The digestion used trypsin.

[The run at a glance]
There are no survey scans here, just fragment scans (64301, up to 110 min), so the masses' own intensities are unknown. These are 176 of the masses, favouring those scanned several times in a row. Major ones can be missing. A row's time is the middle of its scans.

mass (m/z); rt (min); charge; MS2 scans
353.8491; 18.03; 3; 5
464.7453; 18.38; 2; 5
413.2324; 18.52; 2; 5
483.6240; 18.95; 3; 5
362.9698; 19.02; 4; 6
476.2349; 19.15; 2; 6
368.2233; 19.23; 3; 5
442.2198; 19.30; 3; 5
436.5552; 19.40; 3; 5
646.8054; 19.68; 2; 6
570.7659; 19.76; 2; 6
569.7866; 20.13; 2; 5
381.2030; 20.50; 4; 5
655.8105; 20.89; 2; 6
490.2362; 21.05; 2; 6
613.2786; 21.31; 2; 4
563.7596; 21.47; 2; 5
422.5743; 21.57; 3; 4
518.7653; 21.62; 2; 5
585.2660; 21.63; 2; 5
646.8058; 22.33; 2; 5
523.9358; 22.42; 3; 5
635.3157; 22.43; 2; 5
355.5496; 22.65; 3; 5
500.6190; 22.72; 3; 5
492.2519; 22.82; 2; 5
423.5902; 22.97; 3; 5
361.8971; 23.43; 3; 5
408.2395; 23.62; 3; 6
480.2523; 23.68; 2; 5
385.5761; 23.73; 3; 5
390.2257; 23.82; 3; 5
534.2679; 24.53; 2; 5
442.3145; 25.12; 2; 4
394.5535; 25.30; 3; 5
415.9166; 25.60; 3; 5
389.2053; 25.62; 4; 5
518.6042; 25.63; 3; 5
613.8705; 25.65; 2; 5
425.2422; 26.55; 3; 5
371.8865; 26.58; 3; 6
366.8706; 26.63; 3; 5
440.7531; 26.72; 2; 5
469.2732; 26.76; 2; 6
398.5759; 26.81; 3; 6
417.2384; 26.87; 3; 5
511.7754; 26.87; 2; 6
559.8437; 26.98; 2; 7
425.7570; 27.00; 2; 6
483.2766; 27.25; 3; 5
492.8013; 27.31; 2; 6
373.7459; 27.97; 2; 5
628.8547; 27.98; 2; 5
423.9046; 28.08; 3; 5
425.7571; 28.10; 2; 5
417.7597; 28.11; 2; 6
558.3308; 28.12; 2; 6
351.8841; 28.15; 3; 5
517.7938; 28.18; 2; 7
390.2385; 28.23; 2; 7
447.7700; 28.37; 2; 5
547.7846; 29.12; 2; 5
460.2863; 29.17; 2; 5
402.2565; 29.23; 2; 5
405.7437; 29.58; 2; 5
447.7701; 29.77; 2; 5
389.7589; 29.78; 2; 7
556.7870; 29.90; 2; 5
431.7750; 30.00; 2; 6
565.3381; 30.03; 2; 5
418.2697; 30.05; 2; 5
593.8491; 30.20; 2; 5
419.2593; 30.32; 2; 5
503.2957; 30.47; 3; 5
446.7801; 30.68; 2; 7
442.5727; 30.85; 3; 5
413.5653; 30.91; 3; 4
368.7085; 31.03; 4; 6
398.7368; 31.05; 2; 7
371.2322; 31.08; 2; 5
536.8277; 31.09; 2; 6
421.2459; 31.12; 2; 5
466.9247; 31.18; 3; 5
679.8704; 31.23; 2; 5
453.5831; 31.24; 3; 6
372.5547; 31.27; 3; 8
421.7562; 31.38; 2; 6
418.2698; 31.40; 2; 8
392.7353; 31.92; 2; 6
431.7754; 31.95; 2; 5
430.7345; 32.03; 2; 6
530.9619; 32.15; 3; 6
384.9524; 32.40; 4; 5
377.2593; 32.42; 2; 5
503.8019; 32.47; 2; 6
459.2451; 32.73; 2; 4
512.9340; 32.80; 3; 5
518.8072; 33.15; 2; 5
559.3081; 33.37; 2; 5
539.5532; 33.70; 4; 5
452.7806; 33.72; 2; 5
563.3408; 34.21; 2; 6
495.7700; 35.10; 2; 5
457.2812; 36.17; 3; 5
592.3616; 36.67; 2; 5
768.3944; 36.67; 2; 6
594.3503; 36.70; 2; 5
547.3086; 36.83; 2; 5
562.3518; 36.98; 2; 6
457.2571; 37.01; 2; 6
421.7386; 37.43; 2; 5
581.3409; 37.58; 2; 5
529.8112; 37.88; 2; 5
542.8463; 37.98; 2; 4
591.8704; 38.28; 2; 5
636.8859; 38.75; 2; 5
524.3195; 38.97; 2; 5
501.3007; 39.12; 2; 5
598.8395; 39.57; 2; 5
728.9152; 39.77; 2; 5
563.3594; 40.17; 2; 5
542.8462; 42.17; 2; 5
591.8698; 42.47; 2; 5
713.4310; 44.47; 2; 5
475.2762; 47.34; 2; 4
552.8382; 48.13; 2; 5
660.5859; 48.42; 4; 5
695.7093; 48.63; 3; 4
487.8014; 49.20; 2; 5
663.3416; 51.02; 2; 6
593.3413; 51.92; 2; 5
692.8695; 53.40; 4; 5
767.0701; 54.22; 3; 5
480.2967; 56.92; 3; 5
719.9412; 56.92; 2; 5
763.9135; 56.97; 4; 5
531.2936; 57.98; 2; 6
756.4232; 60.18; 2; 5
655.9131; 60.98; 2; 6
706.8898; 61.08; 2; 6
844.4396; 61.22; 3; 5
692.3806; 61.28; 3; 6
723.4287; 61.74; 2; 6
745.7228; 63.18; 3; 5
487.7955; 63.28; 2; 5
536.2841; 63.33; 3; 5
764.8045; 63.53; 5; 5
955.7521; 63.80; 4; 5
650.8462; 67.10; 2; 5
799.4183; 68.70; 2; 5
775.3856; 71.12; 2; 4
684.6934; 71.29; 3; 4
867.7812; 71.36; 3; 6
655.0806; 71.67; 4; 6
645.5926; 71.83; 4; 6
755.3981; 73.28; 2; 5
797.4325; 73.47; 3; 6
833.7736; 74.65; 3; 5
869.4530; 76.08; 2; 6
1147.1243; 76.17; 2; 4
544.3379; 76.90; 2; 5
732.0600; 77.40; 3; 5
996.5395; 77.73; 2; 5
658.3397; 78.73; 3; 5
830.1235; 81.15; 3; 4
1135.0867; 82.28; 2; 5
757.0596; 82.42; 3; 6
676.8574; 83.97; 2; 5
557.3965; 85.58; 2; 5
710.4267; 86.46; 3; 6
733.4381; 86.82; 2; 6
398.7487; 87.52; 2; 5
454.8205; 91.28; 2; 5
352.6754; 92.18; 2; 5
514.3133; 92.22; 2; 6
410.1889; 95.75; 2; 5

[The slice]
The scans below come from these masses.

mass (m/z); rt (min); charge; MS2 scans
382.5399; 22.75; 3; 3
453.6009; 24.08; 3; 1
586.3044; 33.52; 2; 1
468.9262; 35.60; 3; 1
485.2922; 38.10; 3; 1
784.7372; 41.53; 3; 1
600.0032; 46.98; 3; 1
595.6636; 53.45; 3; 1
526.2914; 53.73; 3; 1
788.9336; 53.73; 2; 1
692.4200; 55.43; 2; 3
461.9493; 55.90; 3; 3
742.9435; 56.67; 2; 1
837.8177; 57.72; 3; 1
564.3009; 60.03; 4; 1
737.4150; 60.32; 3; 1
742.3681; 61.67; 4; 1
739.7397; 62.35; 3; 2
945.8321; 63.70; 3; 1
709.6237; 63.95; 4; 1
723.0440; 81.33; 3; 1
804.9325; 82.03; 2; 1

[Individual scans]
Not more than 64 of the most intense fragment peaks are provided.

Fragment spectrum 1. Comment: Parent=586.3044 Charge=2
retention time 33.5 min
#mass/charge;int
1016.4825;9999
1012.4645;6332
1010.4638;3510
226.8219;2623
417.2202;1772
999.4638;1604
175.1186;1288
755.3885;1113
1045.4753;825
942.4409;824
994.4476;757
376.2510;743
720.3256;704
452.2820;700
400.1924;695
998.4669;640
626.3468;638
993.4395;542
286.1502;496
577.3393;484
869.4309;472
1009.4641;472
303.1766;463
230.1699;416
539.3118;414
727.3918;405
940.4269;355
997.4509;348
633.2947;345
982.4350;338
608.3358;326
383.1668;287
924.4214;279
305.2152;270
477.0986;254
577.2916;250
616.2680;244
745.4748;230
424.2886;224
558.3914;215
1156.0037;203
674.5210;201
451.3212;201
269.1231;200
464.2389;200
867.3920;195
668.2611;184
Peptide: [TMTpro]-FSSENQR
Match confidence: almost certain
Peak labels: 175.1186 (y1) | 286.1502 (y2-NH3) | 303.1766 (y2) | 305.2152 (whole tag) | 400.1924 (y3-NH3) | 417.2202 (y3) | 424.2886 (a1) | 452.2820 (b1) | 539.3118 (b2) | 608.3358 (b3-H2O) | 616.2680 (y5-NH3) | 626.3468 (b3) | 633.2947 (y5) | 720.3256 (y6) | 727.3918 (a4) | 755.3885 (b4) | 869.4309 (b5)

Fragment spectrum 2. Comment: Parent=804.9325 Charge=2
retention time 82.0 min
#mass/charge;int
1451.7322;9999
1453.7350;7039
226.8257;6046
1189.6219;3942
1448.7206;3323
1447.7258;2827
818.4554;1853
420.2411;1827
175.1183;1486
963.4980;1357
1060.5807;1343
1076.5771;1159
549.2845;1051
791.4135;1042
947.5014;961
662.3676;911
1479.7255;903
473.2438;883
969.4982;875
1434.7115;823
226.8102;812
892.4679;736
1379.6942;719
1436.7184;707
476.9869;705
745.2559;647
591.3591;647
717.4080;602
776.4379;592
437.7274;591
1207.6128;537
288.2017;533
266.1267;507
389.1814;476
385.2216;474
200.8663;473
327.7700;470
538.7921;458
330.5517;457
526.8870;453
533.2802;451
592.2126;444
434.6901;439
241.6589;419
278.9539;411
Peptide: [TMTpro]-DEIETALMNIR
Match confidence: almost certain
Peak labels: 175.1183 (y1) | 288.2017 (y2) | 385.2216 (y3-NH3) | 420.2411 (b1) | 533.2802 (y4) | 549.2845 (b2) | 662.3676 (b3) | 717.4080 (y6) | 791.4135 (b4) | 818.4554 (y7) | 892.4679 (b5) | 947.5014 (y8) | 963.4980 (b6) | 1060.5807 (y9) | 1076.5771 (b7) | 1189.6219 (y10) | 1207.6128 (b8)

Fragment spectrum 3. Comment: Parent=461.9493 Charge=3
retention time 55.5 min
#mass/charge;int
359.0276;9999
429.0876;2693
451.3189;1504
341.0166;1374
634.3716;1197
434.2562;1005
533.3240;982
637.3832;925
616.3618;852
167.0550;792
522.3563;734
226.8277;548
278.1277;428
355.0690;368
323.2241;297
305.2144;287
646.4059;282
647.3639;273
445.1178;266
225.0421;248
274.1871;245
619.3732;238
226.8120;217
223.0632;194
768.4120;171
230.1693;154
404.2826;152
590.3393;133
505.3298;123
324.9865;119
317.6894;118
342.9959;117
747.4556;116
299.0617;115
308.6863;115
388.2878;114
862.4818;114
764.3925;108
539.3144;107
Peptide: [TMTpro]-EVTLDAK[TMTpro]
Match confidence: almost certain
Peak labels: 305.2144 (whole tag) | 434.2562 (b1) | 451.3189 (y1) | 505.3298 (a2) | 522.3563 (y2) | 533.3240 (b2) | 616.3618 (b3-H2O) | 619.3732 (y3-H2O) | 634.3716 (b3) | 637.3832 (y3) | 747.4556 (b4) | 862.4818 (b5)

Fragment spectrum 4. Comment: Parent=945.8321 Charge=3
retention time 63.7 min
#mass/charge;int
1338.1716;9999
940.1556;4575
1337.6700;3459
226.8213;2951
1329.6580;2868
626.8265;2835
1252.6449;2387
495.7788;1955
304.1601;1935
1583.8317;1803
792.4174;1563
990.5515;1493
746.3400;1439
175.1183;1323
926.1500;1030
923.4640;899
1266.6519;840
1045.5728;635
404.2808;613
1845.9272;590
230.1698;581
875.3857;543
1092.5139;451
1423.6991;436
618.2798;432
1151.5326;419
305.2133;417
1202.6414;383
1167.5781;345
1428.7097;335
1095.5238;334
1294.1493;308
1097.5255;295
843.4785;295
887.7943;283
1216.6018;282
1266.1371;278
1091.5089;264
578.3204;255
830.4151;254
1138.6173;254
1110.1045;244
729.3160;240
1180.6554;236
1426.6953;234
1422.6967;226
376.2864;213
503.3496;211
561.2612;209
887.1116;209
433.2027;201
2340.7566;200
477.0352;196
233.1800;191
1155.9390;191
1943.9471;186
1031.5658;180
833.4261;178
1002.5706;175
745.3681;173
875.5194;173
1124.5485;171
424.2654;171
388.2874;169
Peptide: [TMTpro]-VVSREDFDK[TMTpro]YLEQGQEER
Match confidence: almost certain
Peak labels: 175.1183 (y1) | 304.1601 (y2) | 305.2133 (whole tag) | 376.2864 (a1) | 404.2808 (b1) | 433.2027 (y3) | 495.7788 (b6++) | 503.3496 (b2) | 561.2612 (y4) | 618.2798 (y5) | 626.8265 (b8++) | 729.3160 (y6-NH3) | 746.3400 (y6) | 792.4174 (y10++) | 875.3857 (y7) | 875.5194 (b5) | 923.4640 (y12++) | 940.1556 (precursor-NH3+++) | 990.5515 (b6) | 1045.5728 (b12++) | 1151.5326 (y9) | 1216.6018 (y17++) | 1252.6449 (b8) | 1266.6519 (b16++) | 1583.8317 (y10) | 1845.9272 (y12)

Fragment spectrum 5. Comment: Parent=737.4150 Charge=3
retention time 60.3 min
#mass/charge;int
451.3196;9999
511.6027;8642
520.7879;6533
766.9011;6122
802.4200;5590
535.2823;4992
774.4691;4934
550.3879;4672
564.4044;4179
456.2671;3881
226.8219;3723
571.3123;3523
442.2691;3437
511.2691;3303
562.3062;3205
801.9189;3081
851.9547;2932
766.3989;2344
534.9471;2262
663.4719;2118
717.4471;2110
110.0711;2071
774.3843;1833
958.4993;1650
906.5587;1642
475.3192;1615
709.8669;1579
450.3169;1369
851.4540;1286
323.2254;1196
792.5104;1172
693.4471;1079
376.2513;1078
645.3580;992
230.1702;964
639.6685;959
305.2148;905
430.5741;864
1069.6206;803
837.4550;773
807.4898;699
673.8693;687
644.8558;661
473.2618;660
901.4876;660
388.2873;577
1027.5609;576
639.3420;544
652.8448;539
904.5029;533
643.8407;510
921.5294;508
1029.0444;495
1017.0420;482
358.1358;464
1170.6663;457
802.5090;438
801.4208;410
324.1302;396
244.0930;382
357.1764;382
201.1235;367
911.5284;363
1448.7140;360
Peptide: [TMTpro]-AVIEGHETYNEIVK[TMTpro]
Match confidence: almost certain
Peak labels: 110.0711 (imm H) | 244.0930 (internal-NE) | 305.2148 (whole tag) | 324.1302 (internal-EGH) | 357.1764 (internal-NEI) | 376.2513 (b1) | 451.3196 (y1) | 456.2671 (b6++) | 475.3192 (b2) | 520.7879 (b7++) | 550.3879 (y2) | 562.3062 (b8-H2O++) | 571.3123 (b8++) | 643.8407 (b9-H2O++) | 652.8448 (b9++) | 663.4719 (y3) | 709.8669 (b10++) | 717.4471 (b4) | 774.3843 (b11++) | 774.4691 (b5) | 792.5104 (y4) | 906.5587 (y5) | 911.5284 (b6) | 1069.6206 (y6) | 1170.6663 (y7)

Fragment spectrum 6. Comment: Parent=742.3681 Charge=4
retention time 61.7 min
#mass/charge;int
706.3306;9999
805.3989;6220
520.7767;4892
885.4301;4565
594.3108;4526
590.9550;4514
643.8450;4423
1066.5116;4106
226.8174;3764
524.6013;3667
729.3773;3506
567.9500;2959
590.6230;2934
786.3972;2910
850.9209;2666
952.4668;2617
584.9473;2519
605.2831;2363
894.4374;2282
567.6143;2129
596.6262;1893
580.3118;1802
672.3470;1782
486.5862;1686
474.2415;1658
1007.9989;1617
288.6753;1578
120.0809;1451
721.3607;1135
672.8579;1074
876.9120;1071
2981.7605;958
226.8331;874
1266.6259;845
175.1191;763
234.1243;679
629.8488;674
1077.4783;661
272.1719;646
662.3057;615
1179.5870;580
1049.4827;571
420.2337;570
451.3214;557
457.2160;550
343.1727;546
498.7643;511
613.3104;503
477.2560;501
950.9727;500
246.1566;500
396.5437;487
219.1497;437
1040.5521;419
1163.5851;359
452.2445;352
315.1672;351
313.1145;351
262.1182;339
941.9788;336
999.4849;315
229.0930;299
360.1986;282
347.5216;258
Peptide: [TMTpro]-RDPETHFVGNNESINFVTMNNAR
Match confidence: almost certain
Peak labels: 120.0809 (imm F) | 175.1191 (y1) | 229.0930 (internal-NN) | 234.1243 (internal-NF-CO) | 246.1566 (y2) | 262.1182 (internal-NF) | 288.6753 (b2++) | 315.1672 (internal-SIN) | 343.1727 (y3-NH3) | 347.5216 (b6+++) | 360.1986 (y3) | 396.5437 (b7+++) | 452.2445 (b5++) | 457.2160 (y4-NH3) | 474.2415 (y4) | 486.5862 (b10+++) | 520.7767 (b6++) | 524.6013 (b11+++) | 567.6143 (b12+++) | 567.9500 (b12+++ M+1) | 594.3108 (b7++) | 596.6262 (b13+++) | 605.2831 (y5) | 643.8450 (b8++) | 706.3306 (y6) | 721.3607 (b16+++) | 729.3773 (b10++) | 786.3972 (b11++) | 805.3989 (y7) | 850.9209 (b12++) | 885.4301 (b13-H2O++) | 894.4374 (b13++) | 941.9788 (b14-H2O++) | 950.9727 (b14++) | 952.4668 (y8) | 999.4849 (b15-NH3++) | 1007.9989 (b15++) | 1040.5521 (b6) | 1049.4827 (y9-NH3) | 1066.5116 (y9) | 1179.5870 (y10) | 1266.6259 (y11)

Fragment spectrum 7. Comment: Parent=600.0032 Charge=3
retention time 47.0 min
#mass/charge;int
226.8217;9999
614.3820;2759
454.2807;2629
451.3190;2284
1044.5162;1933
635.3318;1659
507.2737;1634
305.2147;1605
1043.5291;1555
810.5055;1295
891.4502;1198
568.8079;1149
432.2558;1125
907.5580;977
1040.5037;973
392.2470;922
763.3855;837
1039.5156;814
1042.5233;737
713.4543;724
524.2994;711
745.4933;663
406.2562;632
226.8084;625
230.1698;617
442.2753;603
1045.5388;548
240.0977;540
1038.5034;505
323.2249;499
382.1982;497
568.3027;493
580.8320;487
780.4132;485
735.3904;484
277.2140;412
Peptide: [TMTpro]-SDQQQPPVYK[TMTpro]
Match confidence: almost certain
Peak labels: 305.2147 (whole tag) | 392.2470 (b1) | 451.3190 (y1) | 454.2807 (y5++) | 507.2737 (b2) | 614.3820 (y2) | 635.3318 (b3) | 713.4543 (y3) | 763.3855 (b4) | 810.5055 (y4) | 891.4502 (b5) | 907.5580 (y5)

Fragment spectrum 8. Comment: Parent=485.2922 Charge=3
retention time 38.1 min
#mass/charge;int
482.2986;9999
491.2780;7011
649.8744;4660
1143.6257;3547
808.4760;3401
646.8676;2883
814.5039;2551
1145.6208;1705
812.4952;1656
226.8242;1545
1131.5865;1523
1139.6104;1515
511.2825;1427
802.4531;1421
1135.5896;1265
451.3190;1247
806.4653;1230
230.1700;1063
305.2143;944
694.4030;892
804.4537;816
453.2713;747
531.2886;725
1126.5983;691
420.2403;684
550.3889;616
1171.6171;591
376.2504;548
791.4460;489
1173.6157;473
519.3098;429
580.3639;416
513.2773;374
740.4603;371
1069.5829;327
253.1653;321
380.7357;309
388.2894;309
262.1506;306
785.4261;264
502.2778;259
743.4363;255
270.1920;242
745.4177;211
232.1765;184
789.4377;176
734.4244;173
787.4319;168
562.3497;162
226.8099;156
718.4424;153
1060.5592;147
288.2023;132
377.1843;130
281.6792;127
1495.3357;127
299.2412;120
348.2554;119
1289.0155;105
Peptide: [TMTpro]-ADLRNEK[TMTpro]
Match confidence: highly likely
Peak labels: 281.6792 (y2-H2O++) | 305.2143 (whole tag) | 348.2554 (a1) | 376.2504 (b1) | 380.7357 (b4++) | 451.3190 (y1) | 482.2986 (y5++) | 491.2780 (b2) | 502.2778 (b6++) | 513.2773 (internal-LRNE) | 562.3497 (y2-H2O) | 580.3639 (y2) | 694.4030 (y3) | 743.4363 (b4-NH3)

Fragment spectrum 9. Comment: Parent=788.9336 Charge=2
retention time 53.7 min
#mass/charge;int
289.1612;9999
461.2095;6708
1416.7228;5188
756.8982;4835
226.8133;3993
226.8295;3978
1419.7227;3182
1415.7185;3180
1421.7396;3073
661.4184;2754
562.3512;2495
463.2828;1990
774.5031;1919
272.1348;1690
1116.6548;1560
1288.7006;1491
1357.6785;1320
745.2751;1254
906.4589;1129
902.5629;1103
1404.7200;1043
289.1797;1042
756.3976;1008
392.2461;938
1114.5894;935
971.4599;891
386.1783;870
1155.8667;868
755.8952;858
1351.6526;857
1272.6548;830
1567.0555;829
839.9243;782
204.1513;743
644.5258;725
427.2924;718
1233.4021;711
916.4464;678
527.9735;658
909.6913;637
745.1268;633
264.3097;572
Peptide: [TMTpro]-SAVVIQVDGN[Deamidated]NR
Match confidence: almost certain
Peak labels: 272.1348 (y2-NH3) | 289.1612 (y2) | 386.1783 (y3-H2O) | 392.2461 (b1) | 461.2095 (y4) | 463.2828 (b2) | 562.3512 (b3) | 661.4184 (b4) | 774.5031 (b5) | 902.5629 (b6) | 916.4464 (y8) | 1114.5894 (y10) | 1116.6548 (b8) | 1288.7006 (b10)

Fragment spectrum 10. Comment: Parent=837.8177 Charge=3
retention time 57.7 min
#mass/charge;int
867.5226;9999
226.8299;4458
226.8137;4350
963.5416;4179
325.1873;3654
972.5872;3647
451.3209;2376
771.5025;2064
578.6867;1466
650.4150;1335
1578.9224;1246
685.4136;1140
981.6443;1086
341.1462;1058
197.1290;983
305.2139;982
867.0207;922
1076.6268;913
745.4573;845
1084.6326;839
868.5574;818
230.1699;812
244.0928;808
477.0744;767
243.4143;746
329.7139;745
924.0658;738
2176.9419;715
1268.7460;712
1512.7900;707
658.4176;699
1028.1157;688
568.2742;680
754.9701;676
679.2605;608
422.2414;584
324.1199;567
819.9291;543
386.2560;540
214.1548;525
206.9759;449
Peptide: NEPVQPIPQK[TMTpro]LPTDAQK[TMTpro]
Match confidence: almost certain
Peak labels: 197.1290 (internal-PV) | 244.0928 (b2) | 305.2139 (whole tag) | 324.1199 (b3-NH3) | 325.1873 (internal-PVQ) | 341.1462 (b3) | 422.2414 (internal-PVQP) | 451.3209 (y1) | 568.2742 (b5) | 650.4150 (y3) | 658.4176 (internal-PQK[TMTpro]) | 754.9701 (y8++) | 771.5025 (internal-IPQK[TMTpro]) | 867.5226 (y10++) | 868.5574 (internal-PIPQK[TMTpro]) | 924.0658 (y11++) | 963.5416 (y6) | 972.5872 (y12++) | 981.6443 (internal-PIPQK[TMTpro]L) | 1028.1157 (y13-NH3++) | 1076.6268 (y7)

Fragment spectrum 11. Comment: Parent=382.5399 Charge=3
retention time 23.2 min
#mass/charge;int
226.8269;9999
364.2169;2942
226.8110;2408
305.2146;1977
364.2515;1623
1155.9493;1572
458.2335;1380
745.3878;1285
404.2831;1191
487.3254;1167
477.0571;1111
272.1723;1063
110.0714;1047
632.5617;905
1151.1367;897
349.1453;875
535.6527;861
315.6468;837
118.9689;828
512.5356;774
Peptide: [TMTpro]-VM[Oxidation]HGEPR
Match confidence: almost certain
Peak labels: 110.0714 (imm H) | 272.1723 (y2) | 305.2146 (whole tag) | 404.2831 (b1) | 458.2335 (y4) | 745.3878 (b4)

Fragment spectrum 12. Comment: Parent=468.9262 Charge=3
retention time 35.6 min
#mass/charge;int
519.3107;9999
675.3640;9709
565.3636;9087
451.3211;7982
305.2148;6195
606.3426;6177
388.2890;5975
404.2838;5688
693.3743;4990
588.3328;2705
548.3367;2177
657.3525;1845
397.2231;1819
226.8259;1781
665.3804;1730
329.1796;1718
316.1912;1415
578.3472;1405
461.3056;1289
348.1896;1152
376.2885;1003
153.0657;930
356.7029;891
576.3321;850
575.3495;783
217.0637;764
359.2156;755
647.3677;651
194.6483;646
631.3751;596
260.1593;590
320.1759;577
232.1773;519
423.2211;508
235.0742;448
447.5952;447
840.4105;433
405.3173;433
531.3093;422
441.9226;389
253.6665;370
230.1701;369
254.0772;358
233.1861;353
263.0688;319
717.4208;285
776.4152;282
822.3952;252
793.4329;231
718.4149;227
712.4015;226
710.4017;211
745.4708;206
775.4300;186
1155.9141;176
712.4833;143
Peptide: [TMTpro]-VDSSM[Oxidation]NK[TMTpro]
Match confidence: almost certain
Peak labels: 217.0637 (internal-SM[Oxidation]-H2O) | 235.0742 (internal-SM[Oxidation]) | 305.2148 (whole tag) | 348.1896 (y3-NH3++) | 356.7029 (y3++) | 376.2885 (a1) | 404.2838 (b1) | 447.5952 (precursor-CH4SO+++) | 451.3211 (y1) | 519.3107 (b2) | 548.3367 (y2-NH3) | 565.3636 (y2) | 578.3472 (a3) | 588.3328 (b3-H2O) | 606.3426 (b3) | 665.3804 (a4) | 675.3640 (b4-H2O) | 693.3743 (b4) | 712.4015 (y3) | 776.4152 (b5-CH4SO) | 822.3952 (b5-H2O) | 840.4105 (b5)

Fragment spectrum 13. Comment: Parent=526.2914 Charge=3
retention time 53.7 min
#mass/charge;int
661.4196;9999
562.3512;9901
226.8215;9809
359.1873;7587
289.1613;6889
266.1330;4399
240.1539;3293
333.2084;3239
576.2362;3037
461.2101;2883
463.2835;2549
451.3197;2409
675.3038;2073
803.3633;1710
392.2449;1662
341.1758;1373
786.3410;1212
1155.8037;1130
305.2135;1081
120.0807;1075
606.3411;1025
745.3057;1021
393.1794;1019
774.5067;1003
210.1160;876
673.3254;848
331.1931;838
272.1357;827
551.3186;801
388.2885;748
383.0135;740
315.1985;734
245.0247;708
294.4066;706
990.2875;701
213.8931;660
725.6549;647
The same neutral mass as scan 9, in a different charge state and at about the same time. The peaks in common include that scan's b1, b2, b3, b4, b5, y2 and y4.
Peptide: [TMTpro]-SAVVIQVDGN[Deamidated]NR
Match confidence: almost certain
Peak labels: 272.1357 (y2-NH3) | 289.1613 (y2) | 305.2135 (whole tag) | 392.2449 (b1) | 393.1794 (y7-H2O++) | 461.2101 (y4) | 463.2835 (b2) | 562.3512 (b3) | 576.2362 (y5) | 661.4196 (b4) | 675.3038 (y6) | 774.5067 (b5) | 786.3410 (y7-NH3) | 803.3633 (y7)

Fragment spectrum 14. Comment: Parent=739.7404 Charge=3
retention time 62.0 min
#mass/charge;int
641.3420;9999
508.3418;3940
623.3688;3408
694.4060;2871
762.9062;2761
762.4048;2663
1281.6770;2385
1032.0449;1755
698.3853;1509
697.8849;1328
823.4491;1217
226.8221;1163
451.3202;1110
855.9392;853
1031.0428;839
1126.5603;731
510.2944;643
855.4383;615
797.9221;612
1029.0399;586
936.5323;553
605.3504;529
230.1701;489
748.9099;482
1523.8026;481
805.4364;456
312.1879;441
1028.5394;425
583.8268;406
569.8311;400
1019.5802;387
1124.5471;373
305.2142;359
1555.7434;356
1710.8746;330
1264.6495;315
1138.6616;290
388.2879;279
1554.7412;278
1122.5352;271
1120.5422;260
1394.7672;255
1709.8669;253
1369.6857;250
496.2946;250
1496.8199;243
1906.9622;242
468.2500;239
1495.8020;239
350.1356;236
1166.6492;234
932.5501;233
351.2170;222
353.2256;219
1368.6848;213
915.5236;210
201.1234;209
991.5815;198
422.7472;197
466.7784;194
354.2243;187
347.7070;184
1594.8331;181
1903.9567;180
Peptide: [TMTpro]-LRGETASFDIEAN[Deamidated]GK[TMTpro]
Match confidence: almost certain
Peak labels: 305.2142 (whole tag) | 312.1879 (y3++) | 347.7070 (y4++) | 350.1356 (internal-SFD) | 422.7472 (b5-NH3++) | 451.3202 (y1) | 466.7784 (b6++) | 508.3418 (y2) | 510.2944 (b7++) | 583.8268 (b8++) | 623.3688 (y3) | 641.3420 (b9++) | 694.4060 (y4) | 697.8849 (b10++) | 698.3853 (b10++ M+1) | 762.4048 (b11++) | 762.9062 (b11++ M+1) | 797.9221 (b12++) | 805.4364 (y5-H2O) | 823.4491 (y5) | 855.4383 (b13++) | 855.9392 (b13++ M+1) | 915.5236 (b6-NH3) | 932.5501 (b6) | 936.5323 (y6) | 991.5815 (a7) | 1019.5802 (b7) | 1138.6616 (a8) | 1166.6492 (b8) | 1264.6495 (b9-NH3) | 1281.6770 (b9) | 1394.7672 (b10) | 1495.8020 (a11) | 1523.8026 (b11) | 1594.8331 (b12) | 1709.8669 (b13) | 1710.8746 (b13 M+1)

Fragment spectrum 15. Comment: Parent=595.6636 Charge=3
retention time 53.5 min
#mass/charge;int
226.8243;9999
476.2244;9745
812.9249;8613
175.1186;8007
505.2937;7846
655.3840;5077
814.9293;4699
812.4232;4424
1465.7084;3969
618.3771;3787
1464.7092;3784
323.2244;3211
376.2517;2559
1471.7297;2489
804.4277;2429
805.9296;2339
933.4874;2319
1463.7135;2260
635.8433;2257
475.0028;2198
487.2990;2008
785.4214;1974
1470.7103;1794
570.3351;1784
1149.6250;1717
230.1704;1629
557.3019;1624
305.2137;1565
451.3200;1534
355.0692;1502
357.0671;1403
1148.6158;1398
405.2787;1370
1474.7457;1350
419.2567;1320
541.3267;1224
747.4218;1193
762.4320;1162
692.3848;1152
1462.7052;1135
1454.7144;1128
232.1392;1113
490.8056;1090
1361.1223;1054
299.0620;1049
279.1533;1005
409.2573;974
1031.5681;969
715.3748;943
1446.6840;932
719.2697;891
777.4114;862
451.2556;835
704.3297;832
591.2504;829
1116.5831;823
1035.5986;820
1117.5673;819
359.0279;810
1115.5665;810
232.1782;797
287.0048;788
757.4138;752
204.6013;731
Peptide: [TMTpro]-NK[TMTpro]ETLDWDR
Match confidence: highly likely
Not ruled out: [TMTpro]-NK[TMTpro]ETIDWDR (less likely)
Peak labels for the first candidate: 175.1186 (y1) | 305.2137 (whole tag) | 419.2567 (b1) | 476.2244 (y3) | 490.8056 (b3++) | 541.3267 (b4++) | 591.2504 (y4) | 655.3840 (b6++) | 704.3297 (y5) | 805.9296 (b8++)

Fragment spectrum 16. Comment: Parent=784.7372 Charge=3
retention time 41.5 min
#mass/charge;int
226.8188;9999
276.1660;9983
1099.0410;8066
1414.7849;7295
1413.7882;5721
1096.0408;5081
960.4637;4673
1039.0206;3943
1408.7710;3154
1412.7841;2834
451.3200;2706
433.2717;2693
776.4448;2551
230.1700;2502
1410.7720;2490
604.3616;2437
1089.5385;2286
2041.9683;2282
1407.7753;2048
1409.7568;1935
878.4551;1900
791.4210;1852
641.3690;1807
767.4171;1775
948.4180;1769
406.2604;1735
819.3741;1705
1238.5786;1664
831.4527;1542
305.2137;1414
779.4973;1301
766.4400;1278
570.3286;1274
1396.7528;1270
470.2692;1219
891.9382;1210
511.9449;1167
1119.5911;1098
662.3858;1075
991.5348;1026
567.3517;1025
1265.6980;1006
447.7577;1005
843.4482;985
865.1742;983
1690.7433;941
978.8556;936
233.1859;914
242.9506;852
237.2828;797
Peptide: [TMTpro]-QHAAMEK[TMTpro]EQWNDTR
Match confidence: almost certain
Peak labels: 276.1660 (y2) | 305.2137 (whole tag) | 433.2717 (b1) | 570.3286 (b2) | 641.3690 (b3) | 767.4171 (b8++) | 819.3741 (y6) | 831.4527 (b9++) | 843.4482 (b5) | 891.9382 (y12++) | 948.4180 (y7) | 960.4637 (y13++) | 1039.0206 (b12++) | 1089.5385 (b13++)
Probably co-isolated: [TMTpro]-TQQESLQK[TMTpro], 2+, precursor 785.46. Ions: 451.3200 (y1) | 779.4973 (y4) | 791.4210 (b4) | 878.4551 (b5) | 991.5348 (b6) | 1119.5911 (b7)

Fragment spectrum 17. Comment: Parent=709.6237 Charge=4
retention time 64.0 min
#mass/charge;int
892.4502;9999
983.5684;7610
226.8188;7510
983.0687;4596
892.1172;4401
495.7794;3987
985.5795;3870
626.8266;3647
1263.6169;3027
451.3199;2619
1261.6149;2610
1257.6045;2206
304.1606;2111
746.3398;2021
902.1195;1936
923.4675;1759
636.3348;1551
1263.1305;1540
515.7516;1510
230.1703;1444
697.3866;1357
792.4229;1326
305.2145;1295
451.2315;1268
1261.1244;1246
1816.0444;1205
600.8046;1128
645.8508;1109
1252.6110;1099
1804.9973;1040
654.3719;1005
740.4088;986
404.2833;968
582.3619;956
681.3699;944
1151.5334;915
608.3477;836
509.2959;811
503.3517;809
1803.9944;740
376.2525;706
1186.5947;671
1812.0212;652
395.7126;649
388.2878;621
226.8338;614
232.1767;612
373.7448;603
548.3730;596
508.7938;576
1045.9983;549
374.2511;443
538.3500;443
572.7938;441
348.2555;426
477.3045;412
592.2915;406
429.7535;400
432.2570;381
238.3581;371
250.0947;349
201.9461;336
Same neutral mass as scan 4, in a different charge state and at about the same time. The peaks in common include that scan's b2, b6++, b8++, y2, y6, y9, y10++ and y12++.
Peptide: [TMTpro]-VVSREDFDK[TMTpro]YLEQGQEER
Match confidence: almost certain
Peak labels: 304.1606 (y2) | 305.2145 (whole tag) | 373.7448 (b4++) | 404.2833 (b1) | 429.7535 (b5-NH3++) | 495.7794 (b6++) | 503.3517 (b2) | 626.8266 (b8++) | 654.3719 (b11+++) | 697.3866 (b12+++) | 746.3398 (y6) | 792.4229 (y10++) | 923.4675 (y12++) | 1151.5334 (y9)

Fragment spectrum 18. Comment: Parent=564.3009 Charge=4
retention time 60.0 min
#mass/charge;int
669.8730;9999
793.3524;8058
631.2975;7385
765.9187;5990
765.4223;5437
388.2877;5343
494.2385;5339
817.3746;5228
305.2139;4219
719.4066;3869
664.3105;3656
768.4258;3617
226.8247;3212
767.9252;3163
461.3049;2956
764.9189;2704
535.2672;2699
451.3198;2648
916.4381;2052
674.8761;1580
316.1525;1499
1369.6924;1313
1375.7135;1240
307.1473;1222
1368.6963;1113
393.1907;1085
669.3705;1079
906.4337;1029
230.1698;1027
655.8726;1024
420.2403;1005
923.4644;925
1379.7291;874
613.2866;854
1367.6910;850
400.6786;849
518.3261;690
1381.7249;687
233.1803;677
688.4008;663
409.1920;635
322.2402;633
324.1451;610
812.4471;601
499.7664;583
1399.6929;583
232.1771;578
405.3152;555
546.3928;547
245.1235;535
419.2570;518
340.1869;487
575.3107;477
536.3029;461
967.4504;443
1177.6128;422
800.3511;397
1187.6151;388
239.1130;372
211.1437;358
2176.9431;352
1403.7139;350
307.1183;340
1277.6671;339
Peptide: [TMTpro]-DDEEIK[TMTpro]VWHTMSR
Match confidence: almost certain
Peak labels: 239.1130 (y4-NH3++) | 245.1235 (y2-NH3) | 305.2139 (whole tag) | 307.1473 (y5-H2O++) | 316.1525 (y5++) | 324.1451 (internal-WH) | 393.1907 (y3) | 400.6786 (y6-NH3++) | 409.1920 (y6++) | 420.2403 (b1) | 494.2385 (y4) | 535.2672 (b2) | 546.3928 (internal-IK[TMTpro]) | 613.2866 (y5-H2O) | 631.2975 (y5) | 664.3105 (b3) | 669.8730 (b6++) | 674.8761 (y8++) | 719.4066 (b7++) | 793.3524 (b4) | 800.3511 (y6-NH3) | 812.4471 (b8++) | 817.3746 (y6) | 906.4337 (b5) | 916.4381 (y7)

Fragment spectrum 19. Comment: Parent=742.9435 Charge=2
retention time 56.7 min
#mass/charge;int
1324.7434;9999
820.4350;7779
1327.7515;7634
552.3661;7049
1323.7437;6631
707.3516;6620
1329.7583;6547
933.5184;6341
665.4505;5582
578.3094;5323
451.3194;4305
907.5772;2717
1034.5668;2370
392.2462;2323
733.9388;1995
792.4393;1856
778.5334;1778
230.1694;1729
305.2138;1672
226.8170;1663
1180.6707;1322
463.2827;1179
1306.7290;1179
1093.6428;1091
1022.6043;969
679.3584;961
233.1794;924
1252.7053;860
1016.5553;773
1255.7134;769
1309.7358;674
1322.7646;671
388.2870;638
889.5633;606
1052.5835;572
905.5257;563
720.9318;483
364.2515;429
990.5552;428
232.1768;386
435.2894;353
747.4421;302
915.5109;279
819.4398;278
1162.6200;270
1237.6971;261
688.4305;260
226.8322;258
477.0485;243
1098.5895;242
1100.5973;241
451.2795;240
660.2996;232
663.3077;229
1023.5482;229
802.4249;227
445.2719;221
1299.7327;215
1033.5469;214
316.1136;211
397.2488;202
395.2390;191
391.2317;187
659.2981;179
Peptide: [TMTpro]-SADEIITK[TMTpro]
Match confidence: almost certain
Peak labels: 305.2138 (whole tag) | 316.1136 (internal-ADE) | 364.2515 (a1) | 392.2462 (b1) | 435.2894 (a2) | 445.2719 (b2-H2O) | 451.3194 (y1) | 463.2827 (b2) | 552.3661 (y2) | 578.3094 (b3) | 665.4505 (y3) | 679.3584 (a4) | 707.3516 (b4) | 733.9388 (precursor-H2O++) | 778.5334 (y4) | 792.4393 (a5) | 802.4249 (b5-H2O) | 820.4350 (b5) | 889.5633 (y5-H2O) | 905.5257 (a6) | 907.5772 (y5) | 915.5109 (b6-H2O) | 933.5184 (b6) | 1016.5553 (b7-H2O) | 1022.6043 (y6) | 1034.5668 (b7) | 1093.6428 (y7)

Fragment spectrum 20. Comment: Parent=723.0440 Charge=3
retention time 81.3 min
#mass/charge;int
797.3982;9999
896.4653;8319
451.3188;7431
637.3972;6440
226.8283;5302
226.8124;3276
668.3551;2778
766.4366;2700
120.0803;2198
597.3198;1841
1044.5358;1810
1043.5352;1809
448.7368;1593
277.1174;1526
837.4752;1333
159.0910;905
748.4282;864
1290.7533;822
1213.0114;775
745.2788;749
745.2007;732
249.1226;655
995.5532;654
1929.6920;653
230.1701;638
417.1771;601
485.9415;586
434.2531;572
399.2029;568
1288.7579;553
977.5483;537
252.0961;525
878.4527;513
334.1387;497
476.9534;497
Peptide: [TMTpro]-EYAEVFEGTAEWK[TMTpro]
Match confidence: almost certain
Peak labels: 120.0803 (imm F) | 159.0910 (imm W) | 249.1226 (internal-FE-CO) | 277.1174 (internal-FE) | 334.1387 (internal-FEG) | 434.2531 (b1) | 451.3188 (y1) | 597.3198 (b2) | 637.3972 (y2) | 668.3551 (b3) | 748.4282 (y3-H2O) | 766.4366 (y3) | 797.3982 (b4) | 837.4752 (y4) | 878.4527 (b5-H2O) | 896.4653 (b5) | 995.5532 (y6) | 1043.5352 (b6) | 1044.5358 (b6 M+1)

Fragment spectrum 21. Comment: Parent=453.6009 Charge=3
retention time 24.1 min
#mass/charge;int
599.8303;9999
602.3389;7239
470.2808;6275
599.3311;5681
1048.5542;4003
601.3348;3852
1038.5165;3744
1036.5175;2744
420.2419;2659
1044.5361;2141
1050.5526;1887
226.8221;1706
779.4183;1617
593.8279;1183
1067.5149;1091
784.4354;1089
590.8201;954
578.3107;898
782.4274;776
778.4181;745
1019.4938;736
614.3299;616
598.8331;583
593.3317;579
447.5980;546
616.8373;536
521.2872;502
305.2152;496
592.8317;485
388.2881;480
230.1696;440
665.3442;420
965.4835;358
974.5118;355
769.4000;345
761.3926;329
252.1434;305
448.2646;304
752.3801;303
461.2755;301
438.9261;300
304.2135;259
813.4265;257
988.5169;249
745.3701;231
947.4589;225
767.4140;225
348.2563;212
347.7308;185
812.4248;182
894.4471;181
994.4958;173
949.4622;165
Peptide: [TMTpro]-DTGSSK[TMTpro]R
Match confidence: almost certain
Peak labels: 304.2135 (y2++) | 305.2152 (whole tag) | 347.7308 (y3++) | 420.2419 (b1) | 447.5980 (precursor-H2O+++) | 461.2755 (y6-H2O++) | 470.2808 (y6++) | 521.2872 (b2) | 578.3107 (b3) | 665.3442 (b4) | 752.3801 (b5)

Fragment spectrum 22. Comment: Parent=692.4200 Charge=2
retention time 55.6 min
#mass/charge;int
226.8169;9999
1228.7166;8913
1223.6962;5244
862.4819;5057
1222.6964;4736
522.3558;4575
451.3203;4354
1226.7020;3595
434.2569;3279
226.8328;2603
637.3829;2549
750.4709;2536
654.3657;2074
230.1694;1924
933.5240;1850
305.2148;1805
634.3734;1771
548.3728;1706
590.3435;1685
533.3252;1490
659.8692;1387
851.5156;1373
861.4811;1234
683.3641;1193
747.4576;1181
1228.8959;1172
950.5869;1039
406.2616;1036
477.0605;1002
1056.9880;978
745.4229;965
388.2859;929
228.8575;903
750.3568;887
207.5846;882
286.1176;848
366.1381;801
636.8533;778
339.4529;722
The same neutral mass as scan 3, at another charge and at about the same time. Shared peaks include scan 3's b1, b2, b3, b4, b5, y1, y2 and y3.
Peptide: [TMTpro]-EVTLDAK[TMTpro]
Match confidence: almost certain
Peak labels: 305.2148 (whole tag) | 406.2616 (a1) | 434.2569 (b1) | 451.3203 (y1) | 522.3558 (y2) | 533.3252 (b2) | 634.3734 (b3) | 637.3829 (y3) | 747.4576 (b4) | 750.4709 (y4) | 851.5156 (y5) | 862.4819 (b5) | 933.5240 (b6) | 950.5869 (y6)

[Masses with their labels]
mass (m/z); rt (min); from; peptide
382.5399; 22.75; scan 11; [TMTpro]-VM[Oxidation]HGEPR
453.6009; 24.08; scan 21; [TMTpro]-DTGSSK[TMTpro]R
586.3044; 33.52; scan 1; [TMTpro]-FSSENQR
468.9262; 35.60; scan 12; [TMTpro]-VDSSM[Oxidation]NK[TMTpro]
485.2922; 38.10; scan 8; [TMTpro]-ADLRNEK[TMTpro]
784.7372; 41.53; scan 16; [TMTpro]-QHAAMEK[TMTpro]EQWNDTR
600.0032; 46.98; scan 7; [TMTpro]-SDQQQPPVYK[TMTpro]
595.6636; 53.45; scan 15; [TMTpro]-NK[TMTpro]ETLDWDR
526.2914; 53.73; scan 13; [TMTpro]-SAVVIQVDGN[Deamidated]NR
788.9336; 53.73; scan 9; [TMTpro]-SAVVIQVDGN[Deamidated]NR
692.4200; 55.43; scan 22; [TMTpro]-EVTLDAK[TMTpro]
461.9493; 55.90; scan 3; [TMTpro]-EVTLDAK[TMTpro]
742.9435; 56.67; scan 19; [TMTpro]-SADEIITK[TMTpro]
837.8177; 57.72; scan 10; NEPVQPIPQK[TMTpro]LPTDAQK[TMTpro]
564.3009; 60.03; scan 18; [TMTpro]-DDEEIK[TMTpro]VWHTMSR
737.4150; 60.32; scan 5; [TMTpro]-AVIEGHETYNEIVK[TMTpro]
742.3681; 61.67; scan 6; [TMTpro]-RDPETHFVGNNESINFVTMNNAR
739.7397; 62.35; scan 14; [TMTpro]-LRGETASFDIEAN[Deamidated]GK[TMTpro]
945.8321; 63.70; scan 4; [TMTpro]-VVSREDFDK[TMTpro]YLEQGQEER
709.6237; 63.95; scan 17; [TMTpro]-VVSREDFDK[TMTpro]YLEQGQEER
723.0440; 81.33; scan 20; [TMTpro]-EYAEVFEGTAEWK[TMTpro]
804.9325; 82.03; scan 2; [TMTpro]-DEIETALMNIR